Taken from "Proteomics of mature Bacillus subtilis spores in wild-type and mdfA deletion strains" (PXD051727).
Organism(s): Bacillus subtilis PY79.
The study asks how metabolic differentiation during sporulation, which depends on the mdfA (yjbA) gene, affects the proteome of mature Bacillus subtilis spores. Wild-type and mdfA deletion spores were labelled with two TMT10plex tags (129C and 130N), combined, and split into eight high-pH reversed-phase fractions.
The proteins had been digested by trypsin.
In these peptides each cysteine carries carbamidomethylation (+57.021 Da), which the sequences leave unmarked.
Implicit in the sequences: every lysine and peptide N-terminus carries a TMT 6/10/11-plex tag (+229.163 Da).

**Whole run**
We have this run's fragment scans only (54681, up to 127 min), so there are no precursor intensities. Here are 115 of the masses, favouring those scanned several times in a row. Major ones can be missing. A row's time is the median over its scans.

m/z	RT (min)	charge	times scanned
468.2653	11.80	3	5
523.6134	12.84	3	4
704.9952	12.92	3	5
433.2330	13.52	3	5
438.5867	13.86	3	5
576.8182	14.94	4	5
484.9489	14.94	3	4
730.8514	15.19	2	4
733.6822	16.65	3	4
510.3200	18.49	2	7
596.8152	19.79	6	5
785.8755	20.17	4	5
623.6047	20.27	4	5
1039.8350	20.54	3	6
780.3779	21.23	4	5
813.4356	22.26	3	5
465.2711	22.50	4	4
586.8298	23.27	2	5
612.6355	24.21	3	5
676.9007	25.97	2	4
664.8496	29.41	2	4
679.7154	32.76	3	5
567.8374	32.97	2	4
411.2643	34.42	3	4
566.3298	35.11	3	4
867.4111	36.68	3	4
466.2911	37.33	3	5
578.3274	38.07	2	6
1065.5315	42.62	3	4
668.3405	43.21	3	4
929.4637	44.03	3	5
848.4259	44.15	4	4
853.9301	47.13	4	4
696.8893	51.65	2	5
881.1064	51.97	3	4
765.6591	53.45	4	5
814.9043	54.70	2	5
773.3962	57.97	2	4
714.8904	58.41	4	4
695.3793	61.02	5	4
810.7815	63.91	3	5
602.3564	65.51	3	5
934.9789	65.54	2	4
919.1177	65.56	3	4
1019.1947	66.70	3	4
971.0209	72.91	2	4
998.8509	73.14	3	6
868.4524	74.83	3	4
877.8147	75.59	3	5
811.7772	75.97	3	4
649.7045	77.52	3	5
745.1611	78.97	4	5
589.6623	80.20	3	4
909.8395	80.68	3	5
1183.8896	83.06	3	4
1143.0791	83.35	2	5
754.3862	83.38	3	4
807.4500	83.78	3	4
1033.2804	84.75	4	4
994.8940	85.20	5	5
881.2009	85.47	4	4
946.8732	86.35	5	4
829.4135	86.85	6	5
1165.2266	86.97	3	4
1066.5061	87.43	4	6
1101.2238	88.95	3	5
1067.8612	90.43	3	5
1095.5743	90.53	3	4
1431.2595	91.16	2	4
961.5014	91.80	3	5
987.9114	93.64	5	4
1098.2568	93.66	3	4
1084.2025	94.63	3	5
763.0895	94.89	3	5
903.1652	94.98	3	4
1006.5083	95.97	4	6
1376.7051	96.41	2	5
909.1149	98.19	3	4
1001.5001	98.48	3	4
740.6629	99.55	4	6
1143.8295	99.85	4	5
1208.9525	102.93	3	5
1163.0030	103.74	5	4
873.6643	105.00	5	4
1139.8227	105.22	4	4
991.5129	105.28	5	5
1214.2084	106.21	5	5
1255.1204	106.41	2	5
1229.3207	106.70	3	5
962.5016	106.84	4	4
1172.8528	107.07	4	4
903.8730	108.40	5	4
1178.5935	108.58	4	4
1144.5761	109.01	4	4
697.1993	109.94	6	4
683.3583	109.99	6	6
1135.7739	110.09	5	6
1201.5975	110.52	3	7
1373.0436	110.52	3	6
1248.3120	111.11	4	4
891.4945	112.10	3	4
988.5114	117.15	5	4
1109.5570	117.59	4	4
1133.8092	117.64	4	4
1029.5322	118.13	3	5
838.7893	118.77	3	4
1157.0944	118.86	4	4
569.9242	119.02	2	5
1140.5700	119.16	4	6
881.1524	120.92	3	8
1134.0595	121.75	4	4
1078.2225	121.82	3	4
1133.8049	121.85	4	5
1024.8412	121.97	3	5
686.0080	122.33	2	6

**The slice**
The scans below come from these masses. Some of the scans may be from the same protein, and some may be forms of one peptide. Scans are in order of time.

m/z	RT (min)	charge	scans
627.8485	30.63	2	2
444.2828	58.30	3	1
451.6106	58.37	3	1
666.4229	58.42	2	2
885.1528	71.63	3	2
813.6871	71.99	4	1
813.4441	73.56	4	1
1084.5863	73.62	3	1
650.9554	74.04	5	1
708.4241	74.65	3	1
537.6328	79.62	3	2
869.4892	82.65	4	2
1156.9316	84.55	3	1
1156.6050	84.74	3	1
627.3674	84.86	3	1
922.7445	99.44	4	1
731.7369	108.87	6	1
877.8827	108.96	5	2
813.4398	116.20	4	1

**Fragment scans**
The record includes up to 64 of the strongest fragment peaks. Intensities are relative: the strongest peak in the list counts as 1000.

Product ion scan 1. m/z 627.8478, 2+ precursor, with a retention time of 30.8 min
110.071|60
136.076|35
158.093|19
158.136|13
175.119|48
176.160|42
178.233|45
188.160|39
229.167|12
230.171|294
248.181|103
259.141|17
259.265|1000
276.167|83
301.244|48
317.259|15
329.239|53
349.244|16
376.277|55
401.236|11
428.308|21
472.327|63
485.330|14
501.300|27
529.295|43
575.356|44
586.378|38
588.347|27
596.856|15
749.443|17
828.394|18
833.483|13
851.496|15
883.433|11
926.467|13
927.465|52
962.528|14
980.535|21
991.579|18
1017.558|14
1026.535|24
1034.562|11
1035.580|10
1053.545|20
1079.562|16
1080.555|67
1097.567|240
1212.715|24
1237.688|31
Labelled peaks: y1 (175.12) | y2 (276.17) | y8 (926.47) | b1 (329.24) | b2 (428.31) | b3 (485.33) | b4 (586.38) | b5 (749.44) | y1-NH3 (158.09) | y2-NH3 (259.14) | a1 (301.24) | Y immonium (136.08) | tag ion (230.17)
Top hit: VVGTYTETR 90%

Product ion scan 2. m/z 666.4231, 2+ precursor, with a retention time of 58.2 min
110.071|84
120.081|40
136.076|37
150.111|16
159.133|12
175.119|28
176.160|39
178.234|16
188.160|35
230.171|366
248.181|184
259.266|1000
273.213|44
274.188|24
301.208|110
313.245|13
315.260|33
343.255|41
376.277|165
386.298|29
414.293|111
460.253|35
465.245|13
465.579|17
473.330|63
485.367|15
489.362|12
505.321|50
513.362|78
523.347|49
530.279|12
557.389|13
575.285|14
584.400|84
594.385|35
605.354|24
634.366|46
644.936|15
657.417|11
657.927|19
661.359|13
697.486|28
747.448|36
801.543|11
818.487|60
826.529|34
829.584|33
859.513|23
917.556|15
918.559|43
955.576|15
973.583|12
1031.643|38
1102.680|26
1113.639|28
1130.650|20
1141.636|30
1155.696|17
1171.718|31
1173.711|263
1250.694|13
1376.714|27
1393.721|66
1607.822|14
Labelled peaks: y1 (376.28) | y2 (505.32) | y3 (634.37) | y4 (747.45) | y5 (818.49) | y6 (917.56) | b1 (301.21) | b2 (414.29) | b3 (513.36) | b4 (584.40) | b5 (697.49) | b6 (826.53) | b7 (955.58) | a1 (273.21) | a2 (386.30) | a3 (485.37) | precursor-NH3++ (657.42) | tag ion (230.17) | y6 isotope (918.56)
Top hit: ALVALEEK isolated at M+1 99%

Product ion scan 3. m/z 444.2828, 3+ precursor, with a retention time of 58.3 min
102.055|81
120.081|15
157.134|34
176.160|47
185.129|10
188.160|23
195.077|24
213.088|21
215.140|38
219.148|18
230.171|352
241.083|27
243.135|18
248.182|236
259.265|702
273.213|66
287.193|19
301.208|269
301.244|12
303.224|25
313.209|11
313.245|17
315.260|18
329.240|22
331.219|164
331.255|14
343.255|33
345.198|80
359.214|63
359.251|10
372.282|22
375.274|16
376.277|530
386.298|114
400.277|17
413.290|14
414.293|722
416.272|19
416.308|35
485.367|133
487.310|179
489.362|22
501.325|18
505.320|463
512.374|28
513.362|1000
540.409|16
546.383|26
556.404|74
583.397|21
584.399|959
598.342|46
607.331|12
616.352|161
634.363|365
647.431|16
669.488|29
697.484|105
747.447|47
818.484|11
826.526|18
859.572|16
Labelled peaks: y1 (376.28) | y2 (505.32) | y3 (634.36) | y4 (747.45) | y5 (818.48) | b1 (301.21) | b2 (414.29) | b3 (513.36) | b4 (584.40) | b5 (697.48) | b6 (826.53) | y1-NH3 (359.25) | y2-H2O (487.31) | y3-H2O (616.35) | a1 (273.21) | a2 (386.30) | a3 (485.37) | a4 (556.40) | a5 (669.49) | AL-CO internal (157.13) | AL internal (185.13) | LE-CO internal (215.14) | LE internal (243.14) | E immonium (102.06) | tag ion (230.17)
Top hit: ALVALEEK 99%

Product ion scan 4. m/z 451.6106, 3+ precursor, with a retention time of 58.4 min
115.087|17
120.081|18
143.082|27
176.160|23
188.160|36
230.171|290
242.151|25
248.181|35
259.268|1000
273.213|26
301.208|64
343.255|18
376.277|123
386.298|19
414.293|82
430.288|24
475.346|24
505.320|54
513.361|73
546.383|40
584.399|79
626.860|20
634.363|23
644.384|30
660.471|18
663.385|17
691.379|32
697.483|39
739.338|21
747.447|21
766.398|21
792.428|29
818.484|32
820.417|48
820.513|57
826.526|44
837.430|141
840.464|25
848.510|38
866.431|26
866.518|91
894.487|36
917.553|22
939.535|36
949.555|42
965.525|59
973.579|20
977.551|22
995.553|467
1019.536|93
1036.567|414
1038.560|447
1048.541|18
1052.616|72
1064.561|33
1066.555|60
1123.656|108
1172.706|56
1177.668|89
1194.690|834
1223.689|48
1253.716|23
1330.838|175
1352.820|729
Labelled peaks: y1 (376.28) | y2 (505.32) | y5 (840.46) | y6 (939.54) | y7 (1052.62) | b1 (301.21) | b2 (414.29) | b3 (513.36) | b4 (584.40) | b5 (697.48) | b6 (848.51) | b7 (977.55) | a1 (273.21) | a2 (386.30) | a6 (820.51) | a7 (949.56) | precursor (1352.82) | tag ion (230.17)
Top hit: ALVALEEK with a sodium ion in place of a proton (+21.982 Da) (unlocalised) 40%

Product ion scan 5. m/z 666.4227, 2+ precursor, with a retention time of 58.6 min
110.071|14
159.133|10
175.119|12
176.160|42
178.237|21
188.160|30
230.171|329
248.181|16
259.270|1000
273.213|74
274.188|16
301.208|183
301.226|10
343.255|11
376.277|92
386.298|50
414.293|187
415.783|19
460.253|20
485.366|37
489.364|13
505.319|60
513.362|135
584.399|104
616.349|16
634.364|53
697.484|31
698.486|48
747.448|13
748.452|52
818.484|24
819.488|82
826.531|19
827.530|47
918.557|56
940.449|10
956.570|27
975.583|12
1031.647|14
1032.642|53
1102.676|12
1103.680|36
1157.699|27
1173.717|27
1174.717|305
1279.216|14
Labelled peaks: y1 (376.28) | y2 (505.32) | y3 (634.36) | y4 (747.45) | y5 (818.48) | b1 (301.21) | b2 (414.29) | b3 (513.36) | b4 (584.40) | b5 (697.48) | b6 (826.53) | y3-H2O (616.35) | a1 (273.21) | a2 (386.30) | a3 (485.37) | tag ion (230.17) | b5 isotope (698.49) | y4 isotope (748.45) | y5 isotope (819.49) | b6 isotope (827.53)
Top hit: ALVALEEK isolated at M+1 99%

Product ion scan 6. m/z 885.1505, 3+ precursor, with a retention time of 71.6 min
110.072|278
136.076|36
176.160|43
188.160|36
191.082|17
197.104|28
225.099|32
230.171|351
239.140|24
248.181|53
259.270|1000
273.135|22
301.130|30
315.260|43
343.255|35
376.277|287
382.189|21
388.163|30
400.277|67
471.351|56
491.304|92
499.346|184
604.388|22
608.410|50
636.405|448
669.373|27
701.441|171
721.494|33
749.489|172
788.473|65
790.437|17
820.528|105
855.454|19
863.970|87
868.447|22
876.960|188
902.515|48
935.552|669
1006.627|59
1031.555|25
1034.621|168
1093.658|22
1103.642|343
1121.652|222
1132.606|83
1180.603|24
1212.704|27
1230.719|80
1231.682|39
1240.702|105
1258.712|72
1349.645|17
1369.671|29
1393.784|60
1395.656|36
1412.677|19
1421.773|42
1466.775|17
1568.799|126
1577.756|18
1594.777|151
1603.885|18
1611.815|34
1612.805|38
Labelled peaks: y1 (376.28) | y2 (491.30) | y3 (604.39) | y4 (701.44) | y5 (788.47) | y6 (902.52) | y7 (1031.56) | y8 (1132.61) | y9 (1231.68) | b1 (343.26) | b2 (400.28) | b3 (499.35) | b4 (636.41) | b5 (749.49) | b6 (820.53) | b7 (935.55) | b8 (1034.62) | b9 (1121.65) | b10 (1258.71) | b11 (1421.77) | b9-H2O (1103.64) | b10-H2O (1240.70) | b13-H2O (1603.89) | a1 (315.26) | a3 (471.35) | a4 (608.41) | a5 (721.49) | a8 (1006.63) | a9 (1093.66) | a10 (1230.72) | a11 (1393.78) | SH-CO internal (197.10) | SH internal (225.10) | HY-CO internal (273.14) | HY internal (301.13) | SHY internal (388.16) | H immonium (110.07) | Y immonium (136.08) | tag ion (230.17)
Top hit: LGVHIADVSHYVTENSPIDK isolated at M+1 99%

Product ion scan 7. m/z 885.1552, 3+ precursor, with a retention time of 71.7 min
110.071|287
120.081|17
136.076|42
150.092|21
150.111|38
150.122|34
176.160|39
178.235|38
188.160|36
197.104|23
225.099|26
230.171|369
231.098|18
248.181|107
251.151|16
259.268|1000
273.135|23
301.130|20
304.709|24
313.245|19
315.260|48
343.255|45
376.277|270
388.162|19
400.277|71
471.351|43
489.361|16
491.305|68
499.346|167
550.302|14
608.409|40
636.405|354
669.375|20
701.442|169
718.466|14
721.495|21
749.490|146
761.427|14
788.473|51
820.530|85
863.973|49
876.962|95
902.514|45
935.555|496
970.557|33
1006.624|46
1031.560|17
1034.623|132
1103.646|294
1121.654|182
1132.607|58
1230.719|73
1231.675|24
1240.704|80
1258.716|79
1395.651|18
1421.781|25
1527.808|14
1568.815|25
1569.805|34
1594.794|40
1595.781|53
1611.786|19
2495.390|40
Labelled peaks: y1 (376.28) | y2 (491.31) | y4 (701.44) | y5 (788.47) | y6 (902.51) | y7 (1031.56) | y8 (1132.61) | y9 (1231.68) | b1 (343.26) | b2 (400.28) | b3 (499.35) | b4 (636.41) | b5 (749.49) | b6 (820.53) | b7 (935.56) | b8 (1034.62) | b9 (1121.65) | b10 (1258.72) | b11 (1421.78) | b9-H2O (1103.65) | b10-H2O (1240.70) | a1 (315.26) | a3 (471.35) | a4 (608.41) | a5 (721.50) | a8 (1006.62) | a10 (1230.72) | SH-CO internal (197.10) | SH internal (225.10) | TE internal (231.10) | HI internal (251.15) | HY-CO internal (273.14) | HY internal (301.13) | SHY internal (388.16) | H immonium (110.07) | Y immonium (136.08) | tag ion (230.17)
Top hit: LGVHIADVSHYVTENSPIDK isolated at M+1 99%

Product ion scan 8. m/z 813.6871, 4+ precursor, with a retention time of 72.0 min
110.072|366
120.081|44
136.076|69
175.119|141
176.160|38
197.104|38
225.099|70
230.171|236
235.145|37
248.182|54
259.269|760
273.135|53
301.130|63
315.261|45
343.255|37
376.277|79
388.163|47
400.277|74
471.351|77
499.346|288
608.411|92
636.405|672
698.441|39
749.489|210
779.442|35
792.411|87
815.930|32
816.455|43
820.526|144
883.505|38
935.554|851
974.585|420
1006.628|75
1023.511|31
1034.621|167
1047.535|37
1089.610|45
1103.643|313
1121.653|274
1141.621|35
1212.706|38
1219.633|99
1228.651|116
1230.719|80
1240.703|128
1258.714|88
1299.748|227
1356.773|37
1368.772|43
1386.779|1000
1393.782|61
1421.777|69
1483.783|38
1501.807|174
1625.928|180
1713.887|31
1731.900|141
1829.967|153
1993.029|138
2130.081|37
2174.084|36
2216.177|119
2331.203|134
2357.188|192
Labelled peaks: y1 (175.12) | y6 (974.59) | y7 (1089.61) | y9 (1299.75) | y10 (1386.78) | y11 (1501.81) | y12++ (815.93) | y13 (1731.90) | b1 (343.26) | b2 (400.28) | b3 (499.35) | b4 (636.41) | b5 (749.49) | b6 (820.53) | b7 (935.55) | b8 (1034.62) | b9 (1121.65) | b10 (1258.71) | b11 (1421.78) | y10-H2O (1368.77) | y13-H2O (1713.89) | b9-H2O (1103.64) | b10-H2O (1240.70) | a1 (315.26) | a3 (471.35) | a4 (608.41) | a8 (1006.63) | a10 (1230.72) | a11 (1393.78) | SH-CO internal (197.10) | SH internal (225.10) | HY-CO internal (273.14) | HY internal (301.13) | SHY internal (388.16) | PIDKEA internal (883.51) | H immonium (110.07) | Y immonium (136.08) | tag ion (230.17)
Top hit: LGVHIADVSHYVTEN[Deamidated]SPIDKEALER 99%

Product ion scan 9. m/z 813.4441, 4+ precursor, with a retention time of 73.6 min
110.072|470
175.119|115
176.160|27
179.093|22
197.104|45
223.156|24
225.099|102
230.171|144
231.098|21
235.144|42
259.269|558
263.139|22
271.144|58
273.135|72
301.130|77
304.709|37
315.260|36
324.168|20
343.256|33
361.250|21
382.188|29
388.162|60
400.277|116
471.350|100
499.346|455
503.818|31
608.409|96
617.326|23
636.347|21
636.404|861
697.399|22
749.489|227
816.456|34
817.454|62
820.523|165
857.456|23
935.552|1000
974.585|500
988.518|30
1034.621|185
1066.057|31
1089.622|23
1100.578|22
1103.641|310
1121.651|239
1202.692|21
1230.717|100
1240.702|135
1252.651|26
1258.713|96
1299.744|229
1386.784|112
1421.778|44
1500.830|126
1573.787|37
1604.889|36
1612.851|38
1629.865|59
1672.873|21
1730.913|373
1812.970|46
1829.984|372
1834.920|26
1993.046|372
Against scan 8, this peptide measures about 0.97 Da lighter. Shared peaks include that scan's b9, b10, b11, y1, y6, y7, y9 and y10. Shifted by that mass: that scan's y11 to 1500.83, y13 to 1730.91.
Labelled peaks: y1 (175.12) | y5 (617.33) | y6 (974.59) | y7 (1089.62) | y8 (1202.69) | y9 (1299.74) | y10 (1386.78) | y11 (1500.83) | y12 (1629.87) | y13 (1730.91) | y14 (1829.98) | y15 (1993.05) | b1 (343.26) | b2 (400.28) | b3 (499.35) | b4 (636.40) | b5 (749.49) | b6 (820.52) | b7 (935.55) | b8 (1034.62) | b9 (1121.65) | b10 (1258.71) | b11 (1421.78) | y12-NH3 (1612.85) | y13-NH3++ (857.46) | y14-NH3 (1812.97) | y15-NH3++ (988.52) | b9-H2O (1103.64) | b10-H2O (1240.70) | a1 (315.26) | a3 (471.35) | a4 (608.41) | a10 (1230.72) | SH-CO internal (197.10) | SH internal (225.10) | TE internal (231.10) | YV-CO internal (235.14) | YV internal (263.14) | HY-CO internal (273.14) | HY internal (301.13) | VSH internal (324.17) | SHY internal (388.16) | H immonium (110.07) | tag ion (230.17)
Top hit: LGVHIADVSHYVTENSPIDKEALER 99%

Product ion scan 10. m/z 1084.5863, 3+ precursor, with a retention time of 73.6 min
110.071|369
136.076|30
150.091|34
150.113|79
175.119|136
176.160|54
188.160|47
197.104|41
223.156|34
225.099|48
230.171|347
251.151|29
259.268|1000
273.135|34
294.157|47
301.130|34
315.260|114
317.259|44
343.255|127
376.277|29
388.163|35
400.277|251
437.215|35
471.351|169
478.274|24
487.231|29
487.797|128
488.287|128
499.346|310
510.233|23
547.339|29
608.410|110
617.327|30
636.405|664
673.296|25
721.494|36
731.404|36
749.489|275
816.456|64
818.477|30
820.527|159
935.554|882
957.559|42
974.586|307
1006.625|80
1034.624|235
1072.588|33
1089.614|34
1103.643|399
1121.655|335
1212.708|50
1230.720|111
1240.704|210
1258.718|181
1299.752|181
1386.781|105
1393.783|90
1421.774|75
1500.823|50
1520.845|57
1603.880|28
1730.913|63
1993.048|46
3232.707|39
Labelled peaks: y1 (175.12) | y4 (488.29) | y5 (617.33) | y6 (974.59) | y6++ (487.80) | y7 (1089.61) | y9 (1299.75) | y10 (1386.78) | y11 (1500.82) | y13 (1730.91) | y15 (1993.05) | b1 (343.26) | b2 (400.28) | b3 (499.35) | b4 (636.41) | b5 (749.49) | b6 (820.53) | b7 (935.55) | b8 (1034.62) | b9 (1121.66) | b10 (1258.72) | b11 (1421.77) | b12 (1520.85) | y6-NH3 (957.56) | y7-NH3 (1072.59) | b9-H2O (1103.64) | b10-H2O (1240.70) | b13-H2O (1603.88) | a1 (315.26) | a3 (471.35) | a4 (608.41) | a5 (721.49) | a8 (1006.63) | a10 (1230.72) | a11 (1393.78) | SH-CO internal (197.10) | HI-CO internal (223.16) | SH internal (225.10) | HI internal (251.15) | HY-CO internal (273.14) | GVH internal (294.16) | HY internal (301.13) | SHY internal (388.16) | HIAD internal (437.22) | VSHY internal (487.23) | H immonium (110.07) | Y immonium (136.08) | tag ion (230.17)
Top hit: LGVHIADVSHYVTENSPIDKEALER isolated at M+1 99%

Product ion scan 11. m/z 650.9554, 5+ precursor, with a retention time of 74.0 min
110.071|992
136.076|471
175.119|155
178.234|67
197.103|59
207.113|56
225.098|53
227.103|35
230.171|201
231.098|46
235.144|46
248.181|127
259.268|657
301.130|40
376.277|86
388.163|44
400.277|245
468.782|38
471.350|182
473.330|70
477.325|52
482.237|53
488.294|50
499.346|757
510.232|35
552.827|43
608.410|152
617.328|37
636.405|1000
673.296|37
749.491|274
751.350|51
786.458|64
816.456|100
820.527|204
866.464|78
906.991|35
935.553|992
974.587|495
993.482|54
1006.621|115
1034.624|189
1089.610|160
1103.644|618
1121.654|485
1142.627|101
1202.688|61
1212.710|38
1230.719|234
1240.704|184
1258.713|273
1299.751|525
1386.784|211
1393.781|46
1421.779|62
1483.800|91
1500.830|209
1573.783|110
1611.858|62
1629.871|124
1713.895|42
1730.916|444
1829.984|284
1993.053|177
The same neutral mass as scan 9, at another charge and at about the same time. Shared peaks include that scan's y8, y9, y10, y11, y12, y13, y14 and y15.
Labelled peaks: y1 (175.12) | y5 (617.33) | y6 (974.59) | y7 (1089.61) | y8 (1202.69) | y9 (1299.75) | y10 (1386.78) | y11 (1500.83) | y12 (1629.87) | y13 (1730.92) | y14 (1829.98) | y15 (1993.05) | b2 (400.28) | b3 (499.35) | b4 (636.41) | b5 (749.49) | b6 (820.53) | b7 (935.55) | b8 (1034.62) | b9 (1121.65) | b10 (1258.71) | b11 (1421.78) | y11-NH3 (1483.80) | y12-H2O (1611.86) | y13-NH3 (1713.90) | y14-NH3++ (906.99) | b9-H2O (1103.64) | b10-H2O (1240.70) | a3 (471.35) | a4 (608.41) | a8 (1006.62) | a10 (1230.72) | a11 (1393.78) | SH-CO internal (197.10) | SH internal (225.10) | TE internal (231.10) | HY internal (301.13) | SHY internal (388.16) | H immonium (110.07) | Y immonium (136.08) | tag ion (230.17)
Top hit: LGVHIADVSHYVTENSPIDKEALER 99%

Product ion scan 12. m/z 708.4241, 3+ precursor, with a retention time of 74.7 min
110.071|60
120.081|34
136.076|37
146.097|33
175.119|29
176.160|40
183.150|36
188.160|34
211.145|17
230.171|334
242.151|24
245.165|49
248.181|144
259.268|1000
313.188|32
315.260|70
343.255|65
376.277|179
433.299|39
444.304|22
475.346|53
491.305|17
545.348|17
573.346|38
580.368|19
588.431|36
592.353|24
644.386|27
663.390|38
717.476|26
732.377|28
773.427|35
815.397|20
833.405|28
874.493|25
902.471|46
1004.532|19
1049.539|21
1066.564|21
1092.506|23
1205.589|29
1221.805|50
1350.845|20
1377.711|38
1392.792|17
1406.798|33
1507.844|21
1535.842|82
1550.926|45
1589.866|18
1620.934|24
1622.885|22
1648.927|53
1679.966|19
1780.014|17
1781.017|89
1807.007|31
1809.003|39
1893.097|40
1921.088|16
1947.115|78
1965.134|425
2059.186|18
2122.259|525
Labelled peaks: y1 (376.28) | y2 (475.35) | y3 (588.43) | y4 (717.48) | y6 (1221.81) | y7 (1350.85) | y9 (1550.93) | y10 (1679.97) | y11 (1781.02) | b1 (343.26) | b2 (444.30) | b3 (573.35) | b4 (644.39) | b5 (773.43) | b6 (902.47) | b7 (1049.54) | b8 (1406.80) | b9 (1535.84) | b10 (1648.93) | b11++ (874.49) | a1 (315.26) | a3 (545.35) | a9 (1507.84) | a10 (1620.93) | F immonium (120.08) | tag ion (230.17)
Top hit: ITEAEEFKELVK 99%

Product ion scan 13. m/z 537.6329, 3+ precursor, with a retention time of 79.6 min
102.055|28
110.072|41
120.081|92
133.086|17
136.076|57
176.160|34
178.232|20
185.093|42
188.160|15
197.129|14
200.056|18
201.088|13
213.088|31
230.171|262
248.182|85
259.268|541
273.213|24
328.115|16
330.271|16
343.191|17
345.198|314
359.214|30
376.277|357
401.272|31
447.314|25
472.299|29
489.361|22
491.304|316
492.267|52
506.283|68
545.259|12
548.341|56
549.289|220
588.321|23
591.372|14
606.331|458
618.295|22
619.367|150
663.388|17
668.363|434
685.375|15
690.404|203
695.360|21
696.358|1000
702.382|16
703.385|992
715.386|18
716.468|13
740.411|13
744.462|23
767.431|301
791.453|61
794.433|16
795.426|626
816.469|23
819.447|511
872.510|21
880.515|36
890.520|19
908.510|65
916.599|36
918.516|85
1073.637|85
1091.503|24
Labelled peaks: y1 (376.28) | y2 (491.30) | y3 (606.33) | y4 (703.39) | y5 (816.47) | b1 (345.20) | b2 (492.27) | b3 (549.29) | b4 (696.36) | b5 (795.43) | b6 (908.51) | y3-H2O (588.32) | y4-H2O (685.38) | y4-H2O++ (343.19) | a4 (668.36) | a5 (767.43) | a6 (880.52) | PD-CO internal (185.09) | PD internal (213.09) | PDD internal (328.12) | F immonium (120.08) | tag ion (230.17)
Top hit: N[Deamidated]FGFVIPDDK 99%

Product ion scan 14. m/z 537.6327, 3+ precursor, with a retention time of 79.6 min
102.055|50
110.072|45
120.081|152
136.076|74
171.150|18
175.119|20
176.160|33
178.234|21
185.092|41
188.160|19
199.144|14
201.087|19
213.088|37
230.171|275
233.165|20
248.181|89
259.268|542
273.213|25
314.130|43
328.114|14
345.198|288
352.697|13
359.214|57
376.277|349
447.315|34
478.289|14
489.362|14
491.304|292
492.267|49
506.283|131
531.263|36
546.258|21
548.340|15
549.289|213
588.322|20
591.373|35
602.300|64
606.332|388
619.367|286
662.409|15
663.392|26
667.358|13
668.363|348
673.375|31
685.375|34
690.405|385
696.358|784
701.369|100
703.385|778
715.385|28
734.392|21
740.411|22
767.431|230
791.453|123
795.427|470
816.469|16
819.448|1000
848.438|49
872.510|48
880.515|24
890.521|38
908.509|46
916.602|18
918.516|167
Same precursor as scan 13 and at about the same time. Recurring here: that scan's b4, b5, b6, y1, y2, y3, y4 and y5.
Labelled peaks: y1 (376.28) | y2 (491.30) | y3 (606.33) | y4 (703.39) | y5 (816.47) | b1 (345.20) | b2 (492.27) | b3 (549.29) | b4 (696.36) | b5 (795.43) | b6 (908.51) | y3-H2O (588.32) | y4-H2O (685.38) | a4 (668.36) | a5 (767.43) | a6 (880.52) | PD-CO internal (185.09) | PD internal (213.09) | PDD internal (328.11) | F immonium (120.08) | tag ion (230.17)
Top hit: N[Deamidated]FGFVIPDDK 99%

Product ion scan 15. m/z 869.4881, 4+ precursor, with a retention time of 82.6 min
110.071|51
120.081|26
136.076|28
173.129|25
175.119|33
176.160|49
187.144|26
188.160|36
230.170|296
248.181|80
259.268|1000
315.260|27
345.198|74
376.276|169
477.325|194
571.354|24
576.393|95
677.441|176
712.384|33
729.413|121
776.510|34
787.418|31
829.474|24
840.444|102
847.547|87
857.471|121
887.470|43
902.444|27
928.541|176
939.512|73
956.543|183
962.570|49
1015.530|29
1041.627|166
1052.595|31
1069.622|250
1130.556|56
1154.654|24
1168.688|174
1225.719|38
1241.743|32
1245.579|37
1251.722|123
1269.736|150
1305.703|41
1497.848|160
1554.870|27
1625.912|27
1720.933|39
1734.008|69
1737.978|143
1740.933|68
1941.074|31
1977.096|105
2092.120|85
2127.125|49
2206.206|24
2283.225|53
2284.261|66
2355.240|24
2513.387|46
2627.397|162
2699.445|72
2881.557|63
Labelled peaks: y1 (376.28) | y2 (477.33) | y3 (576.39) | y4 (677.44) | y5 (776.51) | y6 (847.55) | y7 (962.57) | y10 (1305.70) | y12 (1734.01) | y15 (1977.10) | y16 (2092.12) | b1 (345.20) | b4 (729.41) | b5 (857.47) | b6 (956.54) | b7 (1069.62) | b8 (1168.69) | b9 (1269.74) | b11 (1497.85) | b12 (1554.87) | b13 (1625.91) | b14 (1740.93) | b17 (2284.26) | b20 (2627.40) | b4-NH3 (712.38) | b5-NH3 (840.44) | b6-NH3 (939.51) | b7-NH3 (1052.60) | b9-H2O (1251.72) | a5 (829.47) | a6 (928.54) | a7 (1041.63) | a9 (1241.74) | tag ion (230.17)
Top hit: DLRDQVIVTIDGADAKDLDDAVTVTK isolated at M+1 99%

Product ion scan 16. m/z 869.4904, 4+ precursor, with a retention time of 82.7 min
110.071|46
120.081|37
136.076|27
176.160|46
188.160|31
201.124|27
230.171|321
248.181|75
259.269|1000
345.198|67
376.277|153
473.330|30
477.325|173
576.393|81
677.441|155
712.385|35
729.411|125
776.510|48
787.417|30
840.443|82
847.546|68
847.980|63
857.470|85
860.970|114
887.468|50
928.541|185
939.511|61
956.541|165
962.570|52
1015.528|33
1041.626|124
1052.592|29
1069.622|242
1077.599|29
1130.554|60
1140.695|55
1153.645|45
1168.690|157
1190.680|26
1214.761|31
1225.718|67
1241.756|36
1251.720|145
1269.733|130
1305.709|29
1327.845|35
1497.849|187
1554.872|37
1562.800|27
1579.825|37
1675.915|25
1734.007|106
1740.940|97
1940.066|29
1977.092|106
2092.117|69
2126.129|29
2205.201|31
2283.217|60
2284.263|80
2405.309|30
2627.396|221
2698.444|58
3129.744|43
Labelled peaks: y1 (376.28) | y2 (477.33) | y3 (576.39) | y4 (677.44) | y5 (776.51) | y6 (847.55) | y7 (962.57) | y8 (1077.60) | y9 (1190.68) | y10 (1305.71) | y12 (1734.01) | y15 (1977.09) | y16 (2092.12) | y17 (2205.20) | y19 (2405.31) | y25 (3129.74) | b1 (345.20) | b4 (729.41) | b5 (857.47) | b6 (956.54) | b7 (1069.62) | b8 (1168.69) | b9 (1269.73) | b11 (1497.85) | b12 (1554.87) | b14 (1740.94) | b17 (2284.26) | b20 (2627.40) | b21 (2698.44) | b4-NH3 (712.39) | b5-NH3 (840.44) | b6-NH3 (939.51) | b7-NH3 (1052.59) | b9-H2O (1251.72) | a6 (928.54) | a7 (1041.63) | a8 (1140.70) | VT internal (201.12) | tag ion (230.17)
Top hit: DLRDQVIVTIDGADAKDLDDAVTVTK isolated at M+1 99%

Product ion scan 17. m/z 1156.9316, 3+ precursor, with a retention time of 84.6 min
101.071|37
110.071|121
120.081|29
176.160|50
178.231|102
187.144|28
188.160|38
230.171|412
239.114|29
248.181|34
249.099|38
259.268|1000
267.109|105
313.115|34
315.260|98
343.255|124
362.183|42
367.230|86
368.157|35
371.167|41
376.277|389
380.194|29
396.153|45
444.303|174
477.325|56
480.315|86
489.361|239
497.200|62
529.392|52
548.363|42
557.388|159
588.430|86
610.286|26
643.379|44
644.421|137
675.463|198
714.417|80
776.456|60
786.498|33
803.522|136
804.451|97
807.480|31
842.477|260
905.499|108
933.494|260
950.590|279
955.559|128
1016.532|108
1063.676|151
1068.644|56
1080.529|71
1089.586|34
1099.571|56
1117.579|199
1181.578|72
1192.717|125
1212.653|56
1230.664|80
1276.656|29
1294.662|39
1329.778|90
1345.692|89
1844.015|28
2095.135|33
Labelled peaks: y1 (376.28) | y2 (489.36) | y3 (588.43) | y4 (675.46) | y5 (803.52) | y6 (950.59) | y7 (1063.68) | y8 (1192.72) | y9 (1329.78) | y14 (1844.02) | b1 (343.26) | b2 (444.30) | b3 (557.39) | b4 (644.42) | b5 (804.45) | b6 (933.49) | b7 (1080.53) | b8 (1181.58) | b9 (1294.66) | y5-NH3 (786.50) | b7-CH4SO (1016.53) | b8-CH4SO (1117.58) | b9-CH4SO (1230.66) | b9-H2O (1276.66) | b10-CH4SO (1345.69) | a1 (315.26) | a3 (529.39) | a5 (776.46) | a6 (905.50) | EH-CO internal (239.11) | EH-H2O internal (249.10) | EH internal (267.11) | HEI-H2O internal (362.18) | TEH internal (368.16) | HEI internal (380.19) | EHE internal (396.15) | TEHE internal (497.20) | Q immonium (101.07) | H immonium (110.07) | F immonium (120.08) | tag ion (230.17)
Top hit: LTLSCEM[Oxidation]TIN[Deamidated]SQGQVTEHEIFQSVIK isolated at M+1 60%; else LTLSCEM[Oxidation]TINSQ[Deamidated]GQVTEHEIFQSVIK isolated at M+1 25%

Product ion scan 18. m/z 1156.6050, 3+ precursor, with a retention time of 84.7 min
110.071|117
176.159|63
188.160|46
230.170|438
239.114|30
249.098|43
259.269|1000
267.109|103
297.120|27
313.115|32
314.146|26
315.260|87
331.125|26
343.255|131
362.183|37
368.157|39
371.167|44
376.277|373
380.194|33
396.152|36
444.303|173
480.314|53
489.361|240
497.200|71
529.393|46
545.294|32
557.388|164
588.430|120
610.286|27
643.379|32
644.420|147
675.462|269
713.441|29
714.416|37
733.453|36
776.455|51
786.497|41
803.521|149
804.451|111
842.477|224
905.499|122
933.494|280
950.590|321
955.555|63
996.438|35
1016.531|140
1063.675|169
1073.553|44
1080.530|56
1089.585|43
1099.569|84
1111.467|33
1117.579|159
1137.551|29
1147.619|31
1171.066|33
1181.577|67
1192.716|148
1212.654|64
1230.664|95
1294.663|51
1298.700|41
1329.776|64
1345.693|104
Labelled peaks: y1 (376.28) | y2 (489.36) | y3 (588.43) | y4 (675.46) | y5 (803.52) | y6 (950.59) | y7 (1063.68) | y8 (1192.72) | y9 (1329.78) | b1 (343.26) | b2 (444.30) | b3 (557.39) | b4 (644.42) | b5 (804.45) | b6 (933.49) | b7 (1080.53) | b8 (1181.58) | b9 (1294.66) | y5-NH3 (786.50) | b7-CH4SO (1016.53) | b8-CH4SO (1117.58) | b9-CH4SO (1230.66) | a1 (315.26) | a3 (529.39) | a5 (776.46) | a6 (905.50) | EH-CO internal (239.11) | EH-H2O internal (249.10) | EH internal (267.11) | QGQ internal (314.15) | HEI-H2O internal (362.18) | TEH internal (368.16) | HEI internal (380.19) | EHE internal (396.15) | TEHE internal (497.20) | H immonium (110.07) | tag ion (230.17)
Top hit: LTLSCEM[Oxidation]TINSQGQVTEHEIFQSVIK isolated at M+1 95%

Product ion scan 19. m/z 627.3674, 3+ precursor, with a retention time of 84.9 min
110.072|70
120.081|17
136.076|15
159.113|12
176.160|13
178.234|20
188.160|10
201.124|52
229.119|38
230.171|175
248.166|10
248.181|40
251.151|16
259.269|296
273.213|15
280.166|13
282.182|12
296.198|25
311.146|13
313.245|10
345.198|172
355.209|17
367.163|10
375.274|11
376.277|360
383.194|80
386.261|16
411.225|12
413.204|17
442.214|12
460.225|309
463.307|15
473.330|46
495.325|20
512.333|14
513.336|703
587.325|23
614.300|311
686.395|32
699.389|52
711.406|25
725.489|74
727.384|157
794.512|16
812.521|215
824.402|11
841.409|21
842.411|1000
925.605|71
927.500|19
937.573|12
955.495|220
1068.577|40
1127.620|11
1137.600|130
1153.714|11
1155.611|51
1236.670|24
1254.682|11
Labelled peaks: y1 (376.28) | y2 (513.34) | y4 (725.49) | y5 (812.52) | y6 (925.61) | y6++ (463.31) | y8 (1153.71) | b1 (345.20) | b2 (460.23) | b4 (614.30) | b5 (727.38) | b6 (842.41) | b7 (955.50) | b8 (1068.58) | b9 (1155.61) | b10 (1254.68) | y2-H2O (495.33) | y5-H2O (794.51) | b2-H2O (442.21) | b6-H2O (824.40) | b9-H2O (1137.60) | b10-H2O (1236.67) | a5 (699.39) | a7 (927.50) | a9 (1127.62) | LS internal (201.12) | ID internal (229.12) | IH internal (251.15) | DPGI internal (383.19) | H immonium (110.07) | tag ion (230.17)
Top hit: N[Deamidated]DPGIDILSVIHK 99%

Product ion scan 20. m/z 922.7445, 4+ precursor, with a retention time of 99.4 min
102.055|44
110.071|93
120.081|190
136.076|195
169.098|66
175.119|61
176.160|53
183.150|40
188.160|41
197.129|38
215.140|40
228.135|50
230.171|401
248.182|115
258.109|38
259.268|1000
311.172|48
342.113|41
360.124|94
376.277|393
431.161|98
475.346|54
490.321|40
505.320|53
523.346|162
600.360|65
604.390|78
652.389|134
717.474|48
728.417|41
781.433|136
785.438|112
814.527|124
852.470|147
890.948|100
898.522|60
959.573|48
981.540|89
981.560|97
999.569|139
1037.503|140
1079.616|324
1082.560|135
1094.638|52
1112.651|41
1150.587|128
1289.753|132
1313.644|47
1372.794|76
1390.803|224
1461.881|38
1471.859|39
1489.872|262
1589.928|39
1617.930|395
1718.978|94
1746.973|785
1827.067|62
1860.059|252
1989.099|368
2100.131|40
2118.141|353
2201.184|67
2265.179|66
Labelled peaks: y1 (376.28) | y2 (523.35) | y3 (652.39) | y4 (781.43) | y5 (852.47) | y7 (1082.56) | b5 (1079.62) | b7 (1289.75) | b8 (1390.80) | b9 (1489.87) | b10 (1617.93) | b11 (1746.97) | b12 (1860.06) | b13 (1989.10) | b14 (2118.14) | b15 (2265.18) | b8-H2O (1372.79) | b9-H2O (1471.86) | b14-H2O (2100.13) | b15-CH4SO (2201.18) | a9 (1461.88) | a10 (1589.93) | a11 (1718.98) | LT-H2O internal (197.13) | LT internal (215.14) | VQ internal (228.14) | QE internal (258.11) | E immonium (102.06) | F immonium (120.08) | Y immonium (136.08) | tag ion (230.17)
Top hit: EEAYKPLTVQELEEM[Oxidation]LNITEAEEFK isolated at M+1 95%

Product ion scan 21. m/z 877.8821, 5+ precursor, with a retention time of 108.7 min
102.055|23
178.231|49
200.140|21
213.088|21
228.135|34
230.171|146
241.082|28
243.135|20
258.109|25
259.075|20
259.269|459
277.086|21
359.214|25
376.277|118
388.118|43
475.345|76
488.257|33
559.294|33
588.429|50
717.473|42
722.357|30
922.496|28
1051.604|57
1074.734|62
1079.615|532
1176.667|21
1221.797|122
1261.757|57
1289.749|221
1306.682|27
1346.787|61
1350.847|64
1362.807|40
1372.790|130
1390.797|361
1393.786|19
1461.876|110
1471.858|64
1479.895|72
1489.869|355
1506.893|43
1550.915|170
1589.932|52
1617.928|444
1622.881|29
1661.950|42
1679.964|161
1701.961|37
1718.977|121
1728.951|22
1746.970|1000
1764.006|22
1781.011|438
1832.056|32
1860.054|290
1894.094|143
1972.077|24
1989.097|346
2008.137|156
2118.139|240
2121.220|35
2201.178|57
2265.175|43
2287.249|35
Against scan 12, the neutral mass is about 2262.12 Da heavier. The peaks in common include that scan's y2, y3, y4, y6, y7, y9, y10 and y11.
Labelled peaks: y1 (376.28) | y2 (475.35) | y3 (588.43) | y4 (717.47) | y5 (1074.73) | y6 (1221.80) | y7 (1350.85) | y8 (1479.90) | y9 (1550.92) | y10 (1679.96) | y11 (1781.01) | y12 (1894.09) | y13 (2008.14) | y14 (2121.22) | b1 (359.21) | b2 (488.26) | b3 (559.29) | b4 (722.36) | b5 (1079.62) | b6 (1176.67) | b7 (1289.75) | b8 (1390.80) | b9 (1489.87) | b10 (1617.93) | b11 (1746.97) | b12 (1860.05) | b13 (1989.10) | b14 (2118.14) | b15 (2265.18) | y8-H2O (1461.88) | y10-H2O (1661.95) | b8-H2O (1372.79) | b9-H2O (1471.86) | b11-H2O (1728.95) | b13-NH3 (1972.08) | b15-CH4SO (2201.18) | a7 (1261.76) | a8 (1362.81) | a10 (1589.93) | a11 (1718.98) | a12 (1832.06) | VQ-CO internal (200.14) | VQ internal (228.14) | EL internal (243.14) | QE internal (258.11) | EM[Oxidation]-H2O internal (259.08) | EM[Oxidation] internal (277.09) | E immonium (102.06) | tag ion (230.17)
Top hit: EEAYKPLTVQELEEM[Oxidation]LNITEAEEFKELVK 99%

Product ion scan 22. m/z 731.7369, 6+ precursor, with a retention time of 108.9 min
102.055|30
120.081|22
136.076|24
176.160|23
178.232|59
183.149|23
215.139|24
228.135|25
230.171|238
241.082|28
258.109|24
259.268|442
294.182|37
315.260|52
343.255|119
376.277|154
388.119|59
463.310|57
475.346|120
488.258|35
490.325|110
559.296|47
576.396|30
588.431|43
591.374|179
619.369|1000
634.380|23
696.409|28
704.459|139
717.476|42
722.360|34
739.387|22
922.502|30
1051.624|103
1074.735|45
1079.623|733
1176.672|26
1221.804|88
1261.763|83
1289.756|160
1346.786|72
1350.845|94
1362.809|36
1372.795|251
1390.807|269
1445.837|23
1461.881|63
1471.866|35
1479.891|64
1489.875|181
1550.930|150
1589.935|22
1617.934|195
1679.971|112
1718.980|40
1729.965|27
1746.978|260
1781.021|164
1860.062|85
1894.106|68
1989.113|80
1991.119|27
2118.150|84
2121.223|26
The same neutral mass as scan 21, in a different charge state and at about the same time. The peaks in common include that scan's y6, y7, y8, y9, y10, y11, y12 and y14.
Labelled peaks: y1 (376.28) | y2 (475.35) | y3 (588.43) | y4 (717.48) | y5 (1074.74) | y6 (1221.80) | y7 (1350.85) | y8 (1479.89) | y9 (1550.93) | y10 (1679.97) | y11 (1781.02) | y12 (1894.11) | y14 (2121.22) | b2 (488.26) | b3 (559.30) | b4 (722.36) | b5 (1079.62) | b6 (1176.67) | b7 (1289.76) | b8 (1390.81) | b9 (1489.88) | b10 (1617.93) | b11 (1746.98) | b12 (1860.06) | b13 (1989.11) | b14 (2118.15) | y8-H2O (1461.88) | y13-NH3 (1991.12) | b8-H2O (1372.80) | b9-H2O (1471.87) | b11-NH3 (1729.97) | a5 (1051.62) | a7 (1261.76) | a8 (1362.81) | a10 (1589.94) | a11 (1718.98) | LT internal (215.14) | VQ internal (228.14) | QE internal (258.11) | EFK internal (634.38) | E immonium (102.06) | F immonium (120.08) | Y immonium (136.08) | tag ion (230.17)
Top hit: EEAYKPLTVQELEEM[Oxidation]LNITEAEEFKELVK 99%

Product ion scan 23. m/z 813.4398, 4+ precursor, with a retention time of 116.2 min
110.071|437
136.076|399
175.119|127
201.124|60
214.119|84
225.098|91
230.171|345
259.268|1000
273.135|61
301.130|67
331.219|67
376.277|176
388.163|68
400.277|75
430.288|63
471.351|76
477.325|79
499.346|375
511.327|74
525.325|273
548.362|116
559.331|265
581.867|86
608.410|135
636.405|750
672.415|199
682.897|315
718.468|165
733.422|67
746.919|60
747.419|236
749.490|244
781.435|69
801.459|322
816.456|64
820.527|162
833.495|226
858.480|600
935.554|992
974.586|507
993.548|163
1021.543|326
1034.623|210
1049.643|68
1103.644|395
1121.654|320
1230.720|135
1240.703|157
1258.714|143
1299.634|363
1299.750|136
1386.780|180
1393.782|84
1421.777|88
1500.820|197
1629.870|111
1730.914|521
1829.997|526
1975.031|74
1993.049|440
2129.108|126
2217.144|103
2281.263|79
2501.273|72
Same neutral mass as scan 11, at another charge, but 42 min later. The peaks in common include scan 11's y6, y9, y10, y11, y12, y13, y14 and y15.
Labelled peaks: y1 (175.12) | y6 (974.59) | y9 (1299.75) | y10 (1386.78) | y11 (1500.82) | y12 (1629.87) | y13 (1730.91) | y14 (1830.00) | y15 (1993.05) | y17 (2217.14) | b2 (400.28) | b3 (499.35) | b4 (636.41) | b5 (749.49) | b6 (820.53) | b7 (935.55) | b8 (1034.62) | b9 (1121.65) | b10 (1258.71) | b11 (1421.78) | y15-H2O (1975.03) | b9-H2O (1103.64) | b10-H2O (1240.70) | a3 (471.35) | a4 (608.41) | a10 (1230.72) | a11 (1393.78) | VT internal (201.12) | SH internal (225.10) | HY-CO internal (273.14) | HY internal (301.13) | SHY internal (388.16) | H immonium (110.07) | Y immonium (136.08) | tag ion (230.17)
Top hit: LGVHIADVSHYVTENSPIDKEALER 99%

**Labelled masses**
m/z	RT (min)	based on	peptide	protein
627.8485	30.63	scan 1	VVGTYTETR	rnr
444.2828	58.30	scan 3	ALVALEEK	rnr
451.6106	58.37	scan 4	ALVALEEK, carrying a sodium ion in place of a proton (+21.982 Da) at an undetermined site (only a guess)	rnr, if the peptide is right
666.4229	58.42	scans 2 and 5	ALVALEEK isolated at M+1	rnr
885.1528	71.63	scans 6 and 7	LGVHIADVSHYVTENSPIDK isolated at M+1	rnr
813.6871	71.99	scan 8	LGVHIADVSHYVTEN[Deamidated]SPIDKEALER	rnr
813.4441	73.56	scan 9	LGVHIADVSHYVTENSPIDKEALER	rnr
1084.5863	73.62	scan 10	LGVHIADVSHYVTENSPIDKEALER isolated at M+1	rnr
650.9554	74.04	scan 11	LGVHIADVSHYVTENSPIDKEALER	rnr
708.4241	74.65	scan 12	ITEAEEFKELVK	rnr
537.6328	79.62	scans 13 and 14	N[Deamidated]FGFVIPDDK	rnr
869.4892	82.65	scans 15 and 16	DLRDQVIVTIDGADAKDLDDAVTVTK isolated at M+1	rnr
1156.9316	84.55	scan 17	LTLSCEM[Oxidation]TIN[Deamidated]SQGQVTEHEIFQSVIK isolated at M+1 (uncertain)	rnr
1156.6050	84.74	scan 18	LTLSCEM[Oxidation]TINSQGQVTEHEIFQSVIK isolated at M+1	rnr
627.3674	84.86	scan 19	N[Deamidated]DPGIDILSVIHK	rnr
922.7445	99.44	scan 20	EEAYKPLTVQELEEM[Oxidation]LNITEAEEFK isolated at M+1	rnr
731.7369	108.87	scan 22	EEAYKPLTVQELEEM[Oxidation]LNITEAEEFKELVK	rnr
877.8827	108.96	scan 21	EEAYKPLTVQELEEM[Oxidation]LNITEAEEFKELVK	rnr
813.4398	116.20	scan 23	LGVHIADVSHYVTENSPIDKEALER	rnr

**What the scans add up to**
- Scans 1, 2, 3, 5, 6, 7, 8, 9, 10, 11, 12, 13, 14, 15, 16, 17, 18, 19, 20, 21, 22 and 23: 11 peptides of Ribonuclease R (rnr, O32231). These scans cover residues 16-52, 140-158, 206-218, 250-275, 283-307 and 339-364 of its 779 residues. Scan 4 may belong here too.